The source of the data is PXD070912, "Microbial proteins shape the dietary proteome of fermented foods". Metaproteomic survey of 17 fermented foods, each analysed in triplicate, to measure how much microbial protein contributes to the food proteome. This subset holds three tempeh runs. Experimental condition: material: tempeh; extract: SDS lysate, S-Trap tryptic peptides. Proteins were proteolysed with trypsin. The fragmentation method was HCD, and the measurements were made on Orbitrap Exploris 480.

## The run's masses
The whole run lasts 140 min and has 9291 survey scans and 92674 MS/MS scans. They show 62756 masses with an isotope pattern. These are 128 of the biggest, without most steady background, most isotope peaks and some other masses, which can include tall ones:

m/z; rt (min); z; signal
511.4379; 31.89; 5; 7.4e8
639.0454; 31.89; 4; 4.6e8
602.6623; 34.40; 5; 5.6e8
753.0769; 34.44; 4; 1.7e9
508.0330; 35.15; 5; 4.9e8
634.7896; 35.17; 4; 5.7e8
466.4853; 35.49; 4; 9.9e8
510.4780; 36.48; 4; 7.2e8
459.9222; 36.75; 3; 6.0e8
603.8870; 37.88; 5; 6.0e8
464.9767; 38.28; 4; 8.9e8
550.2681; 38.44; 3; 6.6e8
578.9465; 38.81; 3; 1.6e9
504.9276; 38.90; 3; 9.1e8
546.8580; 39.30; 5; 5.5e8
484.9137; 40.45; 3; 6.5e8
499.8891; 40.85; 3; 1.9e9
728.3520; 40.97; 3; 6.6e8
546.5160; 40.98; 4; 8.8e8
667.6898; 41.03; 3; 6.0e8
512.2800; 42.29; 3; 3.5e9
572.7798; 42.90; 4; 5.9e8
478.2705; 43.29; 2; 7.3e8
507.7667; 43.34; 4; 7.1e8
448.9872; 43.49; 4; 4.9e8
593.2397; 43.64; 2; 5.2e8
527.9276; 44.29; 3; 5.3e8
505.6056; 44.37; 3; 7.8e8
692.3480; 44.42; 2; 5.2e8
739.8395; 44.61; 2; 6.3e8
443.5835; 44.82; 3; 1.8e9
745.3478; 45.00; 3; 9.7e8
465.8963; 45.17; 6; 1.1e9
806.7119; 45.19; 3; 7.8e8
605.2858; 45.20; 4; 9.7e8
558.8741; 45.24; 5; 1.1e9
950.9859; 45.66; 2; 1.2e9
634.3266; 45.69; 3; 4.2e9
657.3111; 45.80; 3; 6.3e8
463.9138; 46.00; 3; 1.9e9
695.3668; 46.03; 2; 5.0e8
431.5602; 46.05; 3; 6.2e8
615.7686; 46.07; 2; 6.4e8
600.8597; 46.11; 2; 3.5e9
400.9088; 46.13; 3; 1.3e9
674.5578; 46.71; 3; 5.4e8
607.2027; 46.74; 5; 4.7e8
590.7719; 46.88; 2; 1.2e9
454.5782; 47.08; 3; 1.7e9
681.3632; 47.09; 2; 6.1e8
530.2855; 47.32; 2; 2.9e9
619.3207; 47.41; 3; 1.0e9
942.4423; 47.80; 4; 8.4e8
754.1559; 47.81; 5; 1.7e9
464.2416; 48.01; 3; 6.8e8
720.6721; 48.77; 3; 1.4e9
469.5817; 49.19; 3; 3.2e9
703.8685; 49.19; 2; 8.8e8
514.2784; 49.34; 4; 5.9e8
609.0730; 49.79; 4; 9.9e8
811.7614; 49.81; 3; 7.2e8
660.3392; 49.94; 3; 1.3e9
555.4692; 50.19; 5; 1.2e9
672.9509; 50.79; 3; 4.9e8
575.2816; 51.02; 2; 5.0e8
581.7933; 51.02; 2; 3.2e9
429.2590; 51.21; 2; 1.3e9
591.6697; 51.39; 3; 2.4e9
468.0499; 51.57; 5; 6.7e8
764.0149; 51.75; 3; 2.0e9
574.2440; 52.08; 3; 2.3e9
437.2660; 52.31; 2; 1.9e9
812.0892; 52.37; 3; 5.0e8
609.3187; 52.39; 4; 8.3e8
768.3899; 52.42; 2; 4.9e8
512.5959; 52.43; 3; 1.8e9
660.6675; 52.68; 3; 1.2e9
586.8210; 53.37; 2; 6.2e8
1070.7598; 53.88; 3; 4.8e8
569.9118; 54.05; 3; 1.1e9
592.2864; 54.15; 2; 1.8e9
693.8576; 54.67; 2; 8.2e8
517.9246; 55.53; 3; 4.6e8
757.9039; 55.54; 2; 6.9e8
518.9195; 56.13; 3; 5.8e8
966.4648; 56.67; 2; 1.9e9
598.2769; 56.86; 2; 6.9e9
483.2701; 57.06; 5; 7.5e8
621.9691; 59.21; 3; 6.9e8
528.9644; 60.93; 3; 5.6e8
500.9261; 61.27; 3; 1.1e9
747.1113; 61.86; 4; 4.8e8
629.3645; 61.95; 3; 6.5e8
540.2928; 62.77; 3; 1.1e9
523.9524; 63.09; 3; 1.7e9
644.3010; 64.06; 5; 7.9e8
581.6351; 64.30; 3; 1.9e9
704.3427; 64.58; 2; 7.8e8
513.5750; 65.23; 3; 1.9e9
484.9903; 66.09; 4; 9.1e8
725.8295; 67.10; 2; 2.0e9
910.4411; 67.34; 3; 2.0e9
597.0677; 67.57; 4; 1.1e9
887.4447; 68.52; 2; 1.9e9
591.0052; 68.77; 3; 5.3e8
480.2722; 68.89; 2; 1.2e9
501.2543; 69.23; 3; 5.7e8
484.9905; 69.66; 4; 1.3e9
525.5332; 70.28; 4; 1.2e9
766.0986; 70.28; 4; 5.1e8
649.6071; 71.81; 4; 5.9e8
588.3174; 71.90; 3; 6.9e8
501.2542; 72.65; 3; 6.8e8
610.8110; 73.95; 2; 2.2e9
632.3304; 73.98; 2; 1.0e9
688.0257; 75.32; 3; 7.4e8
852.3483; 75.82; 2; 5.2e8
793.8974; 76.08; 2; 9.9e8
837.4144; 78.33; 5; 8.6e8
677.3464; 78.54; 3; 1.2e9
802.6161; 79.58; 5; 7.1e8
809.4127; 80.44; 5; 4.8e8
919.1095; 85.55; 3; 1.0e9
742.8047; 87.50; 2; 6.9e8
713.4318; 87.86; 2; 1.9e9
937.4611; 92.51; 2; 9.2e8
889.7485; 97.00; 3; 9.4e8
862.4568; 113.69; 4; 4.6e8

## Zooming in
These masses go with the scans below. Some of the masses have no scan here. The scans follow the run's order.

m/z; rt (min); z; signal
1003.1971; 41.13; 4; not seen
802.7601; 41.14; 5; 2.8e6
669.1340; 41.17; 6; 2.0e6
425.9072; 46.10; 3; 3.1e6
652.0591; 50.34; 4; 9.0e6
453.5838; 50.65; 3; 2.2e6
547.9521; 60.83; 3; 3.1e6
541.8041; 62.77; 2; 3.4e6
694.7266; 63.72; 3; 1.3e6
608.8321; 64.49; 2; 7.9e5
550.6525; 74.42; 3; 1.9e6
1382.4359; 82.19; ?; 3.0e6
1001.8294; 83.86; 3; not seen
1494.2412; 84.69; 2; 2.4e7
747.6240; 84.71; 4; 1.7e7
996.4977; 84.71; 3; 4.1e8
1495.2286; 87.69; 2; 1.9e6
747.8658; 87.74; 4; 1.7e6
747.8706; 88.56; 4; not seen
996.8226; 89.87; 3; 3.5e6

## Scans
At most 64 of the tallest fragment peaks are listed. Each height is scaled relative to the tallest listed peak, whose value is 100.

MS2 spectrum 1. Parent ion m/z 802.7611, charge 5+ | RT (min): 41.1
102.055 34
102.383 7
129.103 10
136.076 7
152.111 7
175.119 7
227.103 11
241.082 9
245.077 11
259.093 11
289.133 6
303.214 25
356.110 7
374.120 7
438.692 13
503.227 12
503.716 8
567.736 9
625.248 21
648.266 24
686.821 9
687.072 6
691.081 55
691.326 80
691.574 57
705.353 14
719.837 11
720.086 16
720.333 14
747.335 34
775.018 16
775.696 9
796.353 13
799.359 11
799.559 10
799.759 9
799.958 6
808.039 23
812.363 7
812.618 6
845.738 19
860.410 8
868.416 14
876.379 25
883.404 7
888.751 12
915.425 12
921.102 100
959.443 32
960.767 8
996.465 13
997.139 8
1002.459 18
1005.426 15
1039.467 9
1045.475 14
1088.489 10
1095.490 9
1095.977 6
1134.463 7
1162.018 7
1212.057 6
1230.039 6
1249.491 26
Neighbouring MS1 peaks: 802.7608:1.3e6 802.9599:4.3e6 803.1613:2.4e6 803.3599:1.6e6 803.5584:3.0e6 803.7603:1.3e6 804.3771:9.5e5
Fragment annotation:
* 175.119 = y1
* 303.214 = y2
* 152.111 = y2^2+
* 705.353 = y6
* 868.416 = y7
* 1162.018 = y18^2+
* 775.018 = y18^3+
* 808.039 = y19^3+
* 845.738 = y20^3+
* 888.751 = y21^3+
* 921.102 = y22^3+
* 959.443 = y23^3+
* 1002.459 = y24^3+
* 1045.475 = y25^3+
* 1088.489 = y26^3+
* 289.133 = b2
* 648.266 = b5
* 747.335 = b6
* 876.379 = b7
* 438.692 = b7^2+
* 1005.426 = b8
* 1134.463 = b9
* 567.736 = b9^2+
* 1249.491 = b10
* 625.248 = b10^2+
* 799.359 = p-NH3^5+
* 227.103 = PE internal
* 241.082 = EE-H2O internal
* 245.077 = ED internal
* 259.093 = EE internal
* 356.110 = EED-H2O internal
* 374.120 = EED internal
* 102.055 = immonium E
* 136.076 = immonium Y
* 799.559 = p-NH3^5+ M+1
* 799.759 = p-NH3^5+ M+2
* 799.958 = p-NH3^5+ M+3
Possible peptides:
  C(+57.02)KETEVEEEDPELVTC(+57.02)KHQC(+57.02)QQQQQYTEGDKR (confidence 99%)

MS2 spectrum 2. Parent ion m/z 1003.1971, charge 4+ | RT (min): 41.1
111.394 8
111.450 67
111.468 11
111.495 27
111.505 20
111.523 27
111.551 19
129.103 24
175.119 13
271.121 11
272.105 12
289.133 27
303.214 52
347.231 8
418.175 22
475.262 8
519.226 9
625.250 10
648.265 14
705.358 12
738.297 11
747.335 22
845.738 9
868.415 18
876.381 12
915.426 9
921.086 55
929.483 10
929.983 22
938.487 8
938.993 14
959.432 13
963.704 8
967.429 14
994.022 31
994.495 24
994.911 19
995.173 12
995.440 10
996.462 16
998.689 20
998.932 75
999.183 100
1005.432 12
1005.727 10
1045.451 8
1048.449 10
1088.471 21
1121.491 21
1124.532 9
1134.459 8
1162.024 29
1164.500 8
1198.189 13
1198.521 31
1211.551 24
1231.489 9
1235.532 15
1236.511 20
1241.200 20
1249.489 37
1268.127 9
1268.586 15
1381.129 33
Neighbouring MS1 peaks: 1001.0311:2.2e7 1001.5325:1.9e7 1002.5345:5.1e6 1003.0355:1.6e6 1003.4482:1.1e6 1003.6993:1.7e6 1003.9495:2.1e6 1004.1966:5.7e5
Same neutral mass as scan 1, in a different charge state and at about the same time. Recurring here: scan 1's y6, y7, y18^2+, y20^3+, y22^3+, y23^3+, y25^3+ and y26^3+.
Fragment annotation:
* 175.119 = y1
* 303.214 = y2
* 475.262 = y4
* 705.358 = y6
* 868.415 = y7
* 996.462 = y8
* 1124.532 = y9
* 967.429 = y15^2+
* 1162.024 = y18^2+
* 1211.551 = y19^2+
* 845.738 = y20^3+
* 1381.129 = y22^2+
* 921.086 = y22^3+
* 959.432 = y23^3+
* 1045.451 = y25^3+
* 1088.471 = y26^3+
* 1121.491 = y27^3+
* 1164.500 = y28^3+
* 1241.200 = y30^3+
* 289.133 = b2
* 418.175 = b3
* 519.226 = b4
* 648.265 = b5
* 747.335 = b6
* 876.381 = b7
* 1005.432 = b8
* 1134.459 = b9
* 1249.489 = b10
* 625.250 = b10^2+
* 738.297 = b12^2+
* 1198.189 = b29^3+
* 1236.511 = b30^3+
* 271.121 = b2-H2O
* 272.105 = b2-NH3
* 1231.489 = b10-H2O
* 998.689 = p-H2O^4+
* 998.932 = p-NH3^4+
* 999.183 = p-NH3^4+ M+1
* 1198.521 = b29^3+ M+1
Possible peptides:
  C(+57.02)KETEVEEEDPELVTC(+57.02)KHQC(+57.02)QQQQQYTEGDKR (confidence 99%)

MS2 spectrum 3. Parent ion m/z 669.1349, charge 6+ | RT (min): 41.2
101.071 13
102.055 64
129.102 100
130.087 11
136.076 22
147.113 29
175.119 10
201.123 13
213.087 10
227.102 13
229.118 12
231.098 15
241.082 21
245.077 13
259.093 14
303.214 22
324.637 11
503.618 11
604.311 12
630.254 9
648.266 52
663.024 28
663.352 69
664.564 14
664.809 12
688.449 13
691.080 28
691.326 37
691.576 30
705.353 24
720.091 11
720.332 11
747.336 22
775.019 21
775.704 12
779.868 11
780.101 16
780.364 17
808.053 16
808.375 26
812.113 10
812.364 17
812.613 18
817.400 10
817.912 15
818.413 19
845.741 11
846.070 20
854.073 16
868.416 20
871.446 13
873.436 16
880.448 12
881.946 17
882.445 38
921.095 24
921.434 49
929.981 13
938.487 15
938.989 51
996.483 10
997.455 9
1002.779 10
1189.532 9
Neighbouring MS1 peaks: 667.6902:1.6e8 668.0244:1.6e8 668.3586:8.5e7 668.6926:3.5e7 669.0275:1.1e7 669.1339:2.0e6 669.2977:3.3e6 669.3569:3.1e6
The same neutral mass as scan 1, in a different charge state and at about the same time. The peaks in common include that scan's y1, y2, y6, y7, y18^3+, y19^3+, y20^3+ and y22^3+.
Fragment annotation:
* 175.119 = y1
* 303.214 = y2
* 604.311 = y5
* 705.353 = y6
* 868.416 = y7
* 996.483 = y8
* 775.019 = y18^3+
* 808.053 = y19^3+
* 845.741 = y20^3+
* 921.095 = y22^3+
* 648.266 = b5
* 324.637 = b5^2+
* 747.336 = b6
* 630.254 = b5-H2O
* 101.071 = immonium Q
* 102.055 = immonium E
* 136.076 = immonium Y
* 846.070 = y20^3+ M+1
* 921.434 = y22^3+ M+1
Possible peptides:
  C(+57.02)KETEVEEEDPELVTC(+57.02)KHQC(+57.02)QQQQQYTEGDKR (confidence 90%)

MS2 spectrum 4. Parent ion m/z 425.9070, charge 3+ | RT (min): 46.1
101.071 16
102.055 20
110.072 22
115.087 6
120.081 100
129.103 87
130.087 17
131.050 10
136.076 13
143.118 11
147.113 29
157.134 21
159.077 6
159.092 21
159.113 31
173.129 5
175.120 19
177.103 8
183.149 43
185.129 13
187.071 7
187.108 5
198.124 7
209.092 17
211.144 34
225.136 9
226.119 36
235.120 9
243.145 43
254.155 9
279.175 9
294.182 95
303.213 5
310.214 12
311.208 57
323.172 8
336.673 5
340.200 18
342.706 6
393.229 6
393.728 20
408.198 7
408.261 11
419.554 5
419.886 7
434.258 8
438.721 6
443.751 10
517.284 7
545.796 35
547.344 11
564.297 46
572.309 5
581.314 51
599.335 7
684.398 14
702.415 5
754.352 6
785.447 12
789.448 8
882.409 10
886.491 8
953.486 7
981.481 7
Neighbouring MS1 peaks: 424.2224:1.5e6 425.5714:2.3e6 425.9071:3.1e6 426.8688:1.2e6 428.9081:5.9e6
Fragment annotation:
* 147.113 = y1
* 702.415 = y7
* 789.448 = y8
* 187.108 = b2
* 129.103 = y1-H2O
* 130.087 = y1-NH3
* 684.398 = y7-H2O
* 342.706 = y7-H2O^2+
* 226.119 = b3-H2O
* 159.113 = a2
* 419.886 = p-NH3^3+
* 102.055 = immonium E
Possible peptides:
  SVGELSAADLKGK as its M+1 isotope (confidence 60%)

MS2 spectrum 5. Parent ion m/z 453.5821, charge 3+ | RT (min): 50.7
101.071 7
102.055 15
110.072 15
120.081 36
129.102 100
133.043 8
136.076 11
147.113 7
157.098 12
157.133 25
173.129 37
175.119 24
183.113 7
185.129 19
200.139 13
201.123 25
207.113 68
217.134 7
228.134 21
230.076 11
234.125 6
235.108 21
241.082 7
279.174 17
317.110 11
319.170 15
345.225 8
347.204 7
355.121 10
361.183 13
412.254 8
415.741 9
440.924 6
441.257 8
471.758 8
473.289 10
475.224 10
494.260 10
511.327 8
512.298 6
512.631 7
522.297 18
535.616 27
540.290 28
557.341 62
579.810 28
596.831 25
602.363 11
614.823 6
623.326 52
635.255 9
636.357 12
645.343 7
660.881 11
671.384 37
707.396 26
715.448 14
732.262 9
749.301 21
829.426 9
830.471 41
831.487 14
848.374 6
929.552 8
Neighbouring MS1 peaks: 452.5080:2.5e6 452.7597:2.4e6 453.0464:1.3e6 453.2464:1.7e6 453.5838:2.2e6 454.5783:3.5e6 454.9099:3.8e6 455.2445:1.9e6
Fragment annotation:
* 175.119 = y1
* 345.225 = y3
* 602.363 = y5
* 715.448 = y6
* 830.471 = y7
* 415.741 = y7^2+
* 929.552 = y8
* 522.297 = y9^2+
* 579.810 = y10^2+
* 623.326 = y11^2+
* 201.123 = b2
* 183.113 = b2-H2O
* 173.129 = a2
* 317.110 = SDN internal
* 102.055 = immonium E
Possible peptides:
  LSDNVDLEKVAR (confidence 99%)
Apparently also in the isolation window: ALVQVVNC(+57.02)NGER [z=3] - b2 185.129, y3 361.183, b4 412.254, y4 475.224, b5 511.327, y5 635.255, y6 749.301, y7 848.374

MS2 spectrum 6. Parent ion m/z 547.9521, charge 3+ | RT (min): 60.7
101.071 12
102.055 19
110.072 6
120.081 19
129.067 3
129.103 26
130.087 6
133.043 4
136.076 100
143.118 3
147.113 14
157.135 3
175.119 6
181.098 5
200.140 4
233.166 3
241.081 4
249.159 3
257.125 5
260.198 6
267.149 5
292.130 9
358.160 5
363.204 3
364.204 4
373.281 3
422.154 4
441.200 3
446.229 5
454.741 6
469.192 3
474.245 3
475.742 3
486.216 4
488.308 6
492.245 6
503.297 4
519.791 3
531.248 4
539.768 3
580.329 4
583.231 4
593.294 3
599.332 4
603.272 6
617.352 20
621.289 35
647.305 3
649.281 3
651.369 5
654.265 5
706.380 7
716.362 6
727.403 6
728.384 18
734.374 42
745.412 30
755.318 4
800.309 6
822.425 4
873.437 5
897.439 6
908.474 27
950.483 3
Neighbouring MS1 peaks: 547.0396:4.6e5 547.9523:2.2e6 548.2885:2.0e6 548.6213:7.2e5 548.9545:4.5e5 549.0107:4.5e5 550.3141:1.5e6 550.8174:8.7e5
Fragment annotation:
* 147.113 = y1
* 260.198 = y2
* 373.281 = y3
* 488.308 = y4
* 617.352 = y5
* 745.412 = y6
* 908.474 = y7
* 454.741 = y7^2+
* 200.140 = b2
* 363.204 = b3
* 492.245 = b4
* 621.289 = b5
* 734.374 = b6
* 897.439 = b7
* 129.103 = y1-H2O
* 130.087 = y1-NH3
* 727.403 = y6-H2O
* 728.384 = y6-NH3
* 364.204 = y6-H2O^2+
* 446.229 = y7-NH3^2+
* 716.362 = b6-H2O
* 593.294 = a5
* 706.380 = a6
* 292.130 = YQ internal
* 358.160 = EDL internal
* 422.154 = YEE internal
* 101.071 = immonium Q
* 102.055 = immonium E
* 136.076 = immonium Y
Possible peptides:
  KAYEEIYQEDLIK (confidence 99%)

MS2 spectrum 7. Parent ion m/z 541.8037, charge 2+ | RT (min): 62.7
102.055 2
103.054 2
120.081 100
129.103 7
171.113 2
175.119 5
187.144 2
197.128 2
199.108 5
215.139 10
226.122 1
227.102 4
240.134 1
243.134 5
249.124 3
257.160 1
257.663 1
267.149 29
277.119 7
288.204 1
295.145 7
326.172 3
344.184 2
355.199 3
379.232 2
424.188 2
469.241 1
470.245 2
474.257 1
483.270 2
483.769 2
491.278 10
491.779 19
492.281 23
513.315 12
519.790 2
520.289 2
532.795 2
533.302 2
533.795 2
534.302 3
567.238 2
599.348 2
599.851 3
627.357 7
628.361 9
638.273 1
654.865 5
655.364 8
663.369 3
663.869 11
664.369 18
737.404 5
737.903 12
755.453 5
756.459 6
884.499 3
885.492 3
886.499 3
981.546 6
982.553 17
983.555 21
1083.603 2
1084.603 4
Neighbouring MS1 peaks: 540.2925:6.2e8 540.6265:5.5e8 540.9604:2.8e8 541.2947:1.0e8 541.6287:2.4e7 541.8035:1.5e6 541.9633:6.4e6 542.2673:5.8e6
Fragment annotation:
* 175.119 = y1
* 288.204 = y2
* 513.315 = y4
* 257.160 = y4^2+
* 627.357 = y5
* 755.453 = y6
* 884.499 = y7
* 981.546 = y8
* 491.278 = y8^2+
* 199.108 = b2
* 171.113 = a2
* 532.795 = p-H2O^2+
* 102.055 = immonium E
Possible peptides:
  TPEKNPQLR (confidence 90%)

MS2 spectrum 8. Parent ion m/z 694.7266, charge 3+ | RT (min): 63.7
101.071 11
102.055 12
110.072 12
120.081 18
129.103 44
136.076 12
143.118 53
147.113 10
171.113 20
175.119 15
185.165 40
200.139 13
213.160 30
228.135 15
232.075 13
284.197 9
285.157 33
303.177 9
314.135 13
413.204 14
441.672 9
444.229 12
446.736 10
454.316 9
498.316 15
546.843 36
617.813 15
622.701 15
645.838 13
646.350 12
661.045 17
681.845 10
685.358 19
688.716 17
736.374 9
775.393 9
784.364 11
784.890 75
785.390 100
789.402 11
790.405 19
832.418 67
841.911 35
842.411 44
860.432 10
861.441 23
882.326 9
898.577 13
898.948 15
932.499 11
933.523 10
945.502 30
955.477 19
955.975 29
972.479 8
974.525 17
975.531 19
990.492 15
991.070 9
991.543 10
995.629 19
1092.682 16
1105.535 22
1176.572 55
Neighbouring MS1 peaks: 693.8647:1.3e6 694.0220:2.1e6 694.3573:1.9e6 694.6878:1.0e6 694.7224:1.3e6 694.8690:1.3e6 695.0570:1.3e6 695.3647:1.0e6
Fragment annotation:
* 147.113 = y1
* 898.577 = y8
* 995.629 = y9
* 498.316 = y9^2+
* 1092.682 = y10
* 546.843 = y10^2+
* 622.701 = y17^3+
* 991.070 = y18^2+
* 661.045 = y18^3+
* 990.492 = b9
* 129.103 = y1-H2O
* 972.479 = b9-H2O
* 101.071 = immonium Q
* 102.055 = immonium E
* 120.081 = immonium F
Possible peptides:
  TDGEQALKFPPPKVIQVSK (confidence 90%)

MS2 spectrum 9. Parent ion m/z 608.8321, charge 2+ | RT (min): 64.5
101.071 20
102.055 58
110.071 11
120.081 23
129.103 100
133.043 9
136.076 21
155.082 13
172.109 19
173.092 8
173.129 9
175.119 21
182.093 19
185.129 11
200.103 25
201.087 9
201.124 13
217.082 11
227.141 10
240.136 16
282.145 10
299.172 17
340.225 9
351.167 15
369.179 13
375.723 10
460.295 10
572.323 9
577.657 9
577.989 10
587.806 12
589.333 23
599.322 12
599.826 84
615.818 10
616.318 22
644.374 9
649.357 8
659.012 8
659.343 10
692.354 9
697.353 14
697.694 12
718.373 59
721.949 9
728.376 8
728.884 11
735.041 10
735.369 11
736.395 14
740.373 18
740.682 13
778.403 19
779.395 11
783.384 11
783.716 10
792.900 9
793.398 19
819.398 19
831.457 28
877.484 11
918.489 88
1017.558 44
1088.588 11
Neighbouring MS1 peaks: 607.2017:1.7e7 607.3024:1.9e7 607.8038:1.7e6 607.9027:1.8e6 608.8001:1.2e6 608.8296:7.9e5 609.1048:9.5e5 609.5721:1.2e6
Fragment annotation:
* 175.119 = y1
* 589.333 = y5
* 718.373 = y6
* 831.457 = y7
* 918.489 = y8
* 1017.558 = y9
* 1088.588 = y10
* 200.103 = b2
* 299.172 = b3
* 182.093 = b2-H2O
* 282.145 = b3-NH3
* 369.179 = b4-NH3
* 101.071 = a1
* 172.109 = a2
* 599.826 = p-H2O^2+
* 173.092 = EA-CO internal
* 173.129 = SL-CO internal
* 185.129 = AL internal
* 201.087 = EA internal
* 201.124 = SL internal
* 102.055 = immonium E
Possible peptides:
  QAVSLEEALTR (confidence 99%)

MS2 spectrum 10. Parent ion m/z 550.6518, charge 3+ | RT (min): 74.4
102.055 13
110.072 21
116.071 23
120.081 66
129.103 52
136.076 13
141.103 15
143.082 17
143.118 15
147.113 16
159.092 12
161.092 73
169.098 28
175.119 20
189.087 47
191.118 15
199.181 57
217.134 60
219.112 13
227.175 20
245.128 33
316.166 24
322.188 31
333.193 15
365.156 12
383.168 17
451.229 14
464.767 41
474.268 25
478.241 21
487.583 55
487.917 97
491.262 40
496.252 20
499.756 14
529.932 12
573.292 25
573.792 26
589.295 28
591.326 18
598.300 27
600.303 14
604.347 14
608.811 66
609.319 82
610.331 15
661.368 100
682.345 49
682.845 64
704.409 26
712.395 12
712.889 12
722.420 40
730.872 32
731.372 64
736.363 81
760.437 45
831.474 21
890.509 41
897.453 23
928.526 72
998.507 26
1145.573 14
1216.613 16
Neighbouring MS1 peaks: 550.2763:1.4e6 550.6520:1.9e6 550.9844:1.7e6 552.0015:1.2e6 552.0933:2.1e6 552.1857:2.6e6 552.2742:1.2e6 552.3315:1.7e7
Fragment annotation:
* 147.113 = y1
* 333.193 = y2
* 491.262 = y4
* 604.347 = y5
* 661.368 = y6
* 760.437 = y7
* 831.474 = y8
* 928.526 = y9
* 464.767 = y9^2+
* 712.395 = y14^2+
* 227.175 = b2
* 722.420 = b7
* 890.509 = b9
* 129.103 = y1-H2O
* 316.166 = y2-NH3
* 591.326 = b6-H2O
* 704.409 = b7-H2O
* 199.181 = a2
* 383.168 = SGHT internal
* 110.072 = immonium H
* 159.092 = immonium W
Possible peptides:
  LLSGHTIPAVGLGTWK (confidence 99%)

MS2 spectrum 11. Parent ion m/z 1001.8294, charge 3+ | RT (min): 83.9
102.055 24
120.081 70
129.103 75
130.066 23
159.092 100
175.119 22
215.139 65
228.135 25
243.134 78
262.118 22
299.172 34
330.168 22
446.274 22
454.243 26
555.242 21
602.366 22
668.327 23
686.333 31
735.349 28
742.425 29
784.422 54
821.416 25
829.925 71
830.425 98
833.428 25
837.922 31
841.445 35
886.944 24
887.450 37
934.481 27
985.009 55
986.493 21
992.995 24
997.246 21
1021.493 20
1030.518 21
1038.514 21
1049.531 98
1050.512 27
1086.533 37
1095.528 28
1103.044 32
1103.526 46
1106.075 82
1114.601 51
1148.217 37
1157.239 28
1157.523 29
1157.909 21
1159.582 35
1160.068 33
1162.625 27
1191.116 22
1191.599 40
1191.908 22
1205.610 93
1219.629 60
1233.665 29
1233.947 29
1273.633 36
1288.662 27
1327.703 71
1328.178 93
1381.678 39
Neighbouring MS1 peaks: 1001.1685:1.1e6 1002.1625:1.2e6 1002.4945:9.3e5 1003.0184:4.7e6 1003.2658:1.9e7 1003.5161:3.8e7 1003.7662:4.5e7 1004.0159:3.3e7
Fragment annotation:
* 175.119 = y1
* 446.274 = y4
* 602.366 = y6
* 833.428 = y8
* 1205.610 = y11
* 829.925 = y15^2+
* 886.944 = y16^2+
* 1038.514 = y18^2+
* 1103.044 = y19^2+
* 1159.582 = y20^2+
* 243.134 = b2
* 330.168 = b3
* 686.333 = b7
* 821.416 = y15-NH3^2+
* 555.242 = b6-H2O
* 668.327 = b7-H2O
* 1157.523 = b20-NH3^2+
* 215.139 = a2
* 228.135 = GGL internal
* 299.172 = AGVA internal
* 454.243 = PNNK internal
* 102.055 = immonium E
* 120.081 = immonium F
* 159.092 = immonium W
* 830.425 = y15^2+ M+1
* 887.450 = y16^2+ M+1
Possible peptides:
  IESEGGLIETW(+15.99)NPNNKPFQC(+57.02)AGVALSR (confidence 35%)

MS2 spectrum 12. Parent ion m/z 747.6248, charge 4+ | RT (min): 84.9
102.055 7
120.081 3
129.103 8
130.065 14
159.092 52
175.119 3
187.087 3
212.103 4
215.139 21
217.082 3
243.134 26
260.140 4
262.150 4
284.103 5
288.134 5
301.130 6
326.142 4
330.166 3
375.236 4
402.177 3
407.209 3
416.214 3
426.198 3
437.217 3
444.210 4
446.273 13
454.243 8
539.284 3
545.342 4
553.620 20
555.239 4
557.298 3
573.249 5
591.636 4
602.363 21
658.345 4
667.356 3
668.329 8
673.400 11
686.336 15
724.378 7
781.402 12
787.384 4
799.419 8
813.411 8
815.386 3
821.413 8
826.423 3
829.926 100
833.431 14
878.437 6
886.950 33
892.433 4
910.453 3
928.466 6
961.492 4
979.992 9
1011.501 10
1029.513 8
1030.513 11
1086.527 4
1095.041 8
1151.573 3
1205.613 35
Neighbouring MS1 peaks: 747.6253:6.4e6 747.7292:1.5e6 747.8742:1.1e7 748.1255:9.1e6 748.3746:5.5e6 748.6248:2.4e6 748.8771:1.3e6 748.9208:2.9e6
Fragment annotation:
* 175.119 = y1
* 262.150 = y2
* 375.236 = y3
* 446.273 = y4
* 545.342 = y5
* 602.363 = y6
* 673.400 = y7
* 833.431 = y8
* 961.492 = y9
* 1205.613 = y11
* 667.356 = y12^2+
* 724.378 = y13^2+
* 781.402 = y14^2+
* 829.926 = y15^2+
* 553.620 = y15^3+
* 886.950 = y16^2+
* 591.636 = y16^3+
* 979.992 = y17^2+
* 1030.513 = y18^2+
* 1095.041 = y19^2+
* 1151.573 = y20^2+
* 243.134 = b2
* 330.166 = b3
* 573.249 = b6
* 686.336 = b7
* 799.419 = b8
* 928.466 = b9
* 1029.513 = b10
* 658.345 = y12-H2O^2+
* 821.413 = y15-NH3^2+
* 878.437 = y16-NH3^2+
* 1086.527 = y19-NH3^2+
* 555.239 = b6-H2O
* 668.329 = b7-H2O
* 910.453 = b9-H2O
* 1011.501 = b10-H2O
* 215.139 = a2
* 212.103 = NP internal
* 217.082 = ES internal
* 260.140 = TW-CO internal
* 288.134 = TW internal
* 301.130 = WN internal
* 402.177 = TWN internal
* 454.243 = PNNK internal
* 102.055 = immonium E
* 120.081 = immonium F
* 159.092 = immonium W
Possible peptides:
  IESEGGLIETWNPNNKPFQC(+57.02)AGVALSR (confidence 99%)

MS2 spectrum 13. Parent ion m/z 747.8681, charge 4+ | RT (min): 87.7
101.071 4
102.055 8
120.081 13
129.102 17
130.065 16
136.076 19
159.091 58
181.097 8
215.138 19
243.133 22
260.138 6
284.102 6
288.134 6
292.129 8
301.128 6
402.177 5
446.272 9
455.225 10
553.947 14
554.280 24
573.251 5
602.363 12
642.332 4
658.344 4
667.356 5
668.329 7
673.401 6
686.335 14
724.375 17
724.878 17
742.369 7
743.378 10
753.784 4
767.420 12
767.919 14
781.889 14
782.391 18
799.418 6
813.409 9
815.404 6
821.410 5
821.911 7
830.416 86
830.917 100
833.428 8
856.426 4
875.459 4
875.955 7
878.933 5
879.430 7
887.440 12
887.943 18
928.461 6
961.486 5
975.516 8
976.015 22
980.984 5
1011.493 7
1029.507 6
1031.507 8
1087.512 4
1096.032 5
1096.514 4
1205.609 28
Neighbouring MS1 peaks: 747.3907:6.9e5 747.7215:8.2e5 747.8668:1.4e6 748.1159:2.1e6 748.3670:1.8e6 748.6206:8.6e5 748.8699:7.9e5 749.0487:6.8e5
Against scan 12, this peptide measures about 0.97 Da heavier. The peaks in common include scan 12's y4, y6, y7, y8, y9, y11, y12^2+ and y13^2+. Moved by the same mass, divided by the ion's charge: that scan's y14^2+ to 781.889, y15^2+ to 830.416, y15^3+ to 553.947, y16^2+ to 887.440.
Fragment annotation:
* 446.272 = y4
* 602.363 = y6
* 673.401 = y7
* 833.428 = y8
* 961.486 = y9
* 1205.609 = y11
* 667.356 = y12^2+
* 724.375 = y13^2+
* 781.889 = y14^2+
* 830.416 = y15^2+
* 553.947 = y15^3+
* 887.440 = y16^2+
* 243.133 = b2
* 573.251 = b6
* 686.335 = b7
* 799.418 = b8
* 928.461 = b9
* 1029.507 = b10
* 658.344 = y12-H2O^2+
* 821.410 = y15-H2O^2+
* 821.911 = y15-NH3^2+
* 878.933 = y16-NH3^2+
* 668.329 = b7-H2O
* 1011.493 = b10-H2O
* 215.138 = a2
* 260.138 = TW-CO internal
* 288.134 = TW internal
* 301.128 = WN internal
* 402.177 = TWN internal
* 455.225 = PN(+0.98)NK internal
* 101.071 = immonium Q
* 102.055 = immonium E
* 120.081 = immonium F
* 159.091 = immonium W
* 554.280 = y15^3+ M+1
* 724.878 = y13^2+ M+1
* 782.391 = y14^2+ M+1
* 830.917 = y15^2+ M+1
* 879.430 = y16-NH3^2+ M+1
* 887.943 = y16^2+ M+1
Possible peptides:
  IESEGGLIETWNPN(+0.98)NKPFQC(+57.02)AGVALSR (confidence 80%)
  IESEGGLIETWNPNN(+0.98)KPFQC(+57.02)AGVALSR (confidence 15%)
Positional isomers that this scan does not fully resolve.

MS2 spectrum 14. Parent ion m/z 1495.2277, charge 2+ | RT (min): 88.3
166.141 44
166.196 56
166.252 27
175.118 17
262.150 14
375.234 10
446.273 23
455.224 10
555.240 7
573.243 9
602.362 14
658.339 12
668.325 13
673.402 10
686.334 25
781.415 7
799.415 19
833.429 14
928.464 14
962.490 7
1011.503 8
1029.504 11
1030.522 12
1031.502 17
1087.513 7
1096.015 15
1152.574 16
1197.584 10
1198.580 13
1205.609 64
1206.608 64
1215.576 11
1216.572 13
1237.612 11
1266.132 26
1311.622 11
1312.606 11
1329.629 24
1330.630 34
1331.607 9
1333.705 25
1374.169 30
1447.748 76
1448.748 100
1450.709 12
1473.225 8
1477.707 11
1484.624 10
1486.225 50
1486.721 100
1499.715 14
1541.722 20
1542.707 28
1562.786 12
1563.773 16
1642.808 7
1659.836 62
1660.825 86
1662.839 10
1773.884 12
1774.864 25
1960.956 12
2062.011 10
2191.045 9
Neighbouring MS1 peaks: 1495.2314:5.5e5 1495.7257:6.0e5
Fragment annotation:
* 175.118 = y1
* 262.150 = y2
* 375.234 = y3
* 446.273 = y4
* 602.362 = y6
* 673.402 = y7
* 833.429 = y8
* 1205.609 = y11
* 1333.705 = y12
* 1448.748 = y13
* 1563.773 = y14
* 1660.825 = y15
* 1774.864 = y16
* 1960.956 = y17
* 2062.011 = y18
* 1031.502 = y18^2+
* 2191.045 = y19
* 1096.015 = y19^2+
* 1152.574 = y20^2+
* 1237.612 = y22^2+
* 1266.132 = y23^2+
* 1330.630 = y24^2+
* 1374.169 = y25^2+
* 573.243 = b6
* 686.334 = b7
* 799.415 = b8
* 928.464 = b9
* 1029.504 = b10
* 1215.576 = b11
* 1329.629 = b12
* 1541.722 = b14
* 1642.808 = y15-H2O
* 1087.513 = y19-NH3^2+
* 555.240 = b6-H2O
* 668.325 = b7-H2O
* 781.415 = b8-H2O
* 1011.503 = b10-H2O
* 1197.584 = b11-H2O
* 1311.622 = b12-H2O
* 1312.606 = b12-NH3
* 658.339 = a7
* 1486.225 = p-H2O^2+
* 1486.721 = p-NH3^2+
* 1198.580 = b11-H2O M+1
* 1206.608 = y11 M+1
* 1216.572 = b11 M+1
Possible peptides:
  IESEGGLIETWNPN(+0.98)N(+0.98)KPFQC(+57.02)AGVALSR (confidence 50%)
  IESEGGLIETWN(+0.98)PN(+0.98)NKPFQC(+57.02)AGVALSR (confidence 45%)
Positional isomers that this scan does not fully resolve.

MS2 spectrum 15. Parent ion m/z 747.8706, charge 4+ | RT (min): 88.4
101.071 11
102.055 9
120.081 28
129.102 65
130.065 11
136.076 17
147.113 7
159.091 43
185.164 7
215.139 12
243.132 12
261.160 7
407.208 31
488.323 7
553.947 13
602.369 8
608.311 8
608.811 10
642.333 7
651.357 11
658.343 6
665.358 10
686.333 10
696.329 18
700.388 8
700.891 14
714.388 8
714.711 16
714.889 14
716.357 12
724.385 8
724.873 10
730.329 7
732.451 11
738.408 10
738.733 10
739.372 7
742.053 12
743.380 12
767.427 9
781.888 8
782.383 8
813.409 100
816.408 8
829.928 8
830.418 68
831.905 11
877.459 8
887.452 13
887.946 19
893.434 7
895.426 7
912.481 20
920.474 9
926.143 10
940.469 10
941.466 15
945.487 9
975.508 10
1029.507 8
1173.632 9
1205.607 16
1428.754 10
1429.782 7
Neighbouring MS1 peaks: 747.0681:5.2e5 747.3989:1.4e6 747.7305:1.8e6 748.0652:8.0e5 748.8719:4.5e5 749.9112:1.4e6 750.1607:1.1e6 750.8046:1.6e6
Fragment annotation:
* 602.369 = y6
* 1205.607 = y11
* 724.873 = y13^2+
* 781.888 = y14^2+
* 830.418 = y15^2+
* 553.947 = y15^3+
* 887.452 = y16^2+
* 243.132 = b2
* 686.333 = b7
* 1029.507 = b10
* 816.408 = y8-NH3
* 658.343 = y12-H2O^2+
* 716.357 = y13-NH3^2+
* 215.139 = a2
* 101.071 = immonium Q
* 102.055 = immonium E
* 120.081 = immonium F
* 159.091 = immonium W
* 782.383 = y14^2+ M+1
* 887.946 = y16^2+ M+1
Possible peptides:
  IESEGGLIETWNPNN(+0.98)KPFQC(+57.02)AGVALSR (confidence 50%)
  IESEGGLIETWNPN(+0.98)NKPFQC(+57.02)AGVALSR (confidence 40%)
Positional isomers that this scan does not fully resolve.

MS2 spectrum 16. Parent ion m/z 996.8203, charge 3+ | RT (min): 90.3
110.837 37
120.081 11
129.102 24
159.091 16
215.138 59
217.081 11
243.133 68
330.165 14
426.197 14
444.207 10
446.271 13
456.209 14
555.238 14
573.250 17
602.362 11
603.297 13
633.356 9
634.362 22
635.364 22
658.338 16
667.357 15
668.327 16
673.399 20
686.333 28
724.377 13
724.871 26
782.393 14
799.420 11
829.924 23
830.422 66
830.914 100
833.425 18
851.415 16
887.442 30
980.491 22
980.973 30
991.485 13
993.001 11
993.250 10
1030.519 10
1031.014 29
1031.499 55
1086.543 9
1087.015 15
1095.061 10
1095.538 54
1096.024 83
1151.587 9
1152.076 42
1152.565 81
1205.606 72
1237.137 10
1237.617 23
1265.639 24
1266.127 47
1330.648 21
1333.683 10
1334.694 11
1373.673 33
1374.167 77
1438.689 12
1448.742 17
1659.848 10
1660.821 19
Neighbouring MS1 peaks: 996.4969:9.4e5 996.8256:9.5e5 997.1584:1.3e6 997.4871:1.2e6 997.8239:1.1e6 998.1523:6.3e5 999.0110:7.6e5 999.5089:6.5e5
Compared with scan 12, the neutral mass is about 0.97 Da heavier. Shared peaks include scan 12's b7, b8, y4, y6, y7, y8, y11 and y12^2+. Moved by the same mass, divided by the ion's charge: that scan's y13^2+ to 724.871, y15^2+ to 830.422, y16^2+ to 887.442, y17^2+ to 980.491, y18^2+ to 1031.014.
Fragment annotation:
* 446.271 = y4
* 602.362 = y6
* 673.399 = y7
* 833.425 = y8
* 1205.606 = y11
* 603.297 = y11^2+
* 1333.683 = y12
* 667.357 = y12^2+
* 1448.742 = y13
* 724.871 = y13^2+
* 1659.848 = y15
* 830.422 = y15^2+
* 887.442 = y16^2+
* 980.491 = y17^2+
* 1031.014 = y18^2+
* 1095.538 = y19^2+
* 1152.076 = y20^2+
* 1237.137 = y22^2+
* 1265.639 = y23^2+
* 1373.673 = y25^2+
* 243.133 = b2
* 330.165 = b3
* 573.250 = b6
* 686.333 = b7
* 799.420 = b8
* 658.338 = y12-H2O^2+
* 1087.015 = y19-NH3^2+
* 555.238 = b6-H2O
* 668.327 = b7-H2O
* 215.138 = a2
* 217.081 = ES internal
* 120.081 = immonium F
* 159.091 = immonium W
* 1334.694 = y12 M+1
* 1374.167 = y25^2+ M+1
Possible peptides:
  IESEGGLIETWNPNN(+0.98)KPFQC(+57.02)AGVALSR (confidence 75%)
  IESEGGLIETWNPN(+0.98)NKPFQC(+57.02)AGVALSR (confidence 20%)
Positional isomers that this scan does not fully resolve.

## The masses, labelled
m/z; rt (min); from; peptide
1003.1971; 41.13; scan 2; C(+57.02)KETEVEEEDPELVTC(+57.02)KHQC(+57.02)QQQQQYTEGDKR
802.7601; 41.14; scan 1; C(+57.02)KETEVEEEDPELVTC(+57.02)KHQC(+57.02)QQQQQYTEGDKR
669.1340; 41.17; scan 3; C(+57.02)KETEVEEEDPELVTC(+57.02)KHQC(+57.02)QQQQQYTEGDKR
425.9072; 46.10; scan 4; SVGELSAADLKGK as its M+1 isotope (uncertain)
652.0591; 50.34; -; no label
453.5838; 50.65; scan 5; LSDNVDLEKVAR
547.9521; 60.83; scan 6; KAYEEIYQEDLIK
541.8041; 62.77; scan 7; TPEKNPQLR
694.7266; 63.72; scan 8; TDGEQALKFPPPKVIQVSK
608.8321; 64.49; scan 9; QAVSLEEALTR
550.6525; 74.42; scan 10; LLSGHTIPAVGLGTWK
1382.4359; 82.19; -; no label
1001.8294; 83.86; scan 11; IESEGGLIETW(+15.99)NPNNKPFQC(+57.02)AGVALSR (only a guess)
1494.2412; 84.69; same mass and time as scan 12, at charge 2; IESEGGLIETWNPNNKPFQC(+57.02)AGVALSR
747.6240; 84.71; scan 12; IESEGGLIETWNPNNKPFQC(+57.02)AGVALSR
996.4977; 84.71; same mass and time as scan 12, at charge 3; IESEGGLIETWNPNNKPFQC(+57.02)AGVALSR
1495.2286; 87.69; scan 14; IESEGGLIETWNPN(+0.98)N(+0.98)KPFQC(+57.02)AGVALSR (site uncertain)
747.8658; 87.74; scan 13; IESEGGLIETWNPN(+0.98)NKPFQC(+57.02)AGVALSR (site uncertain)
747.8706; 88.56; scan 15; IESEGGLIETWNPNN(+0.98)KPFQC(+57.02)AGVALSR (site uncertain)
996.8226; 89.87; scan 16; IESEGGLIETWNPNN(+0.98)KPFQC(+57.02)AGVALSR (site uncertain)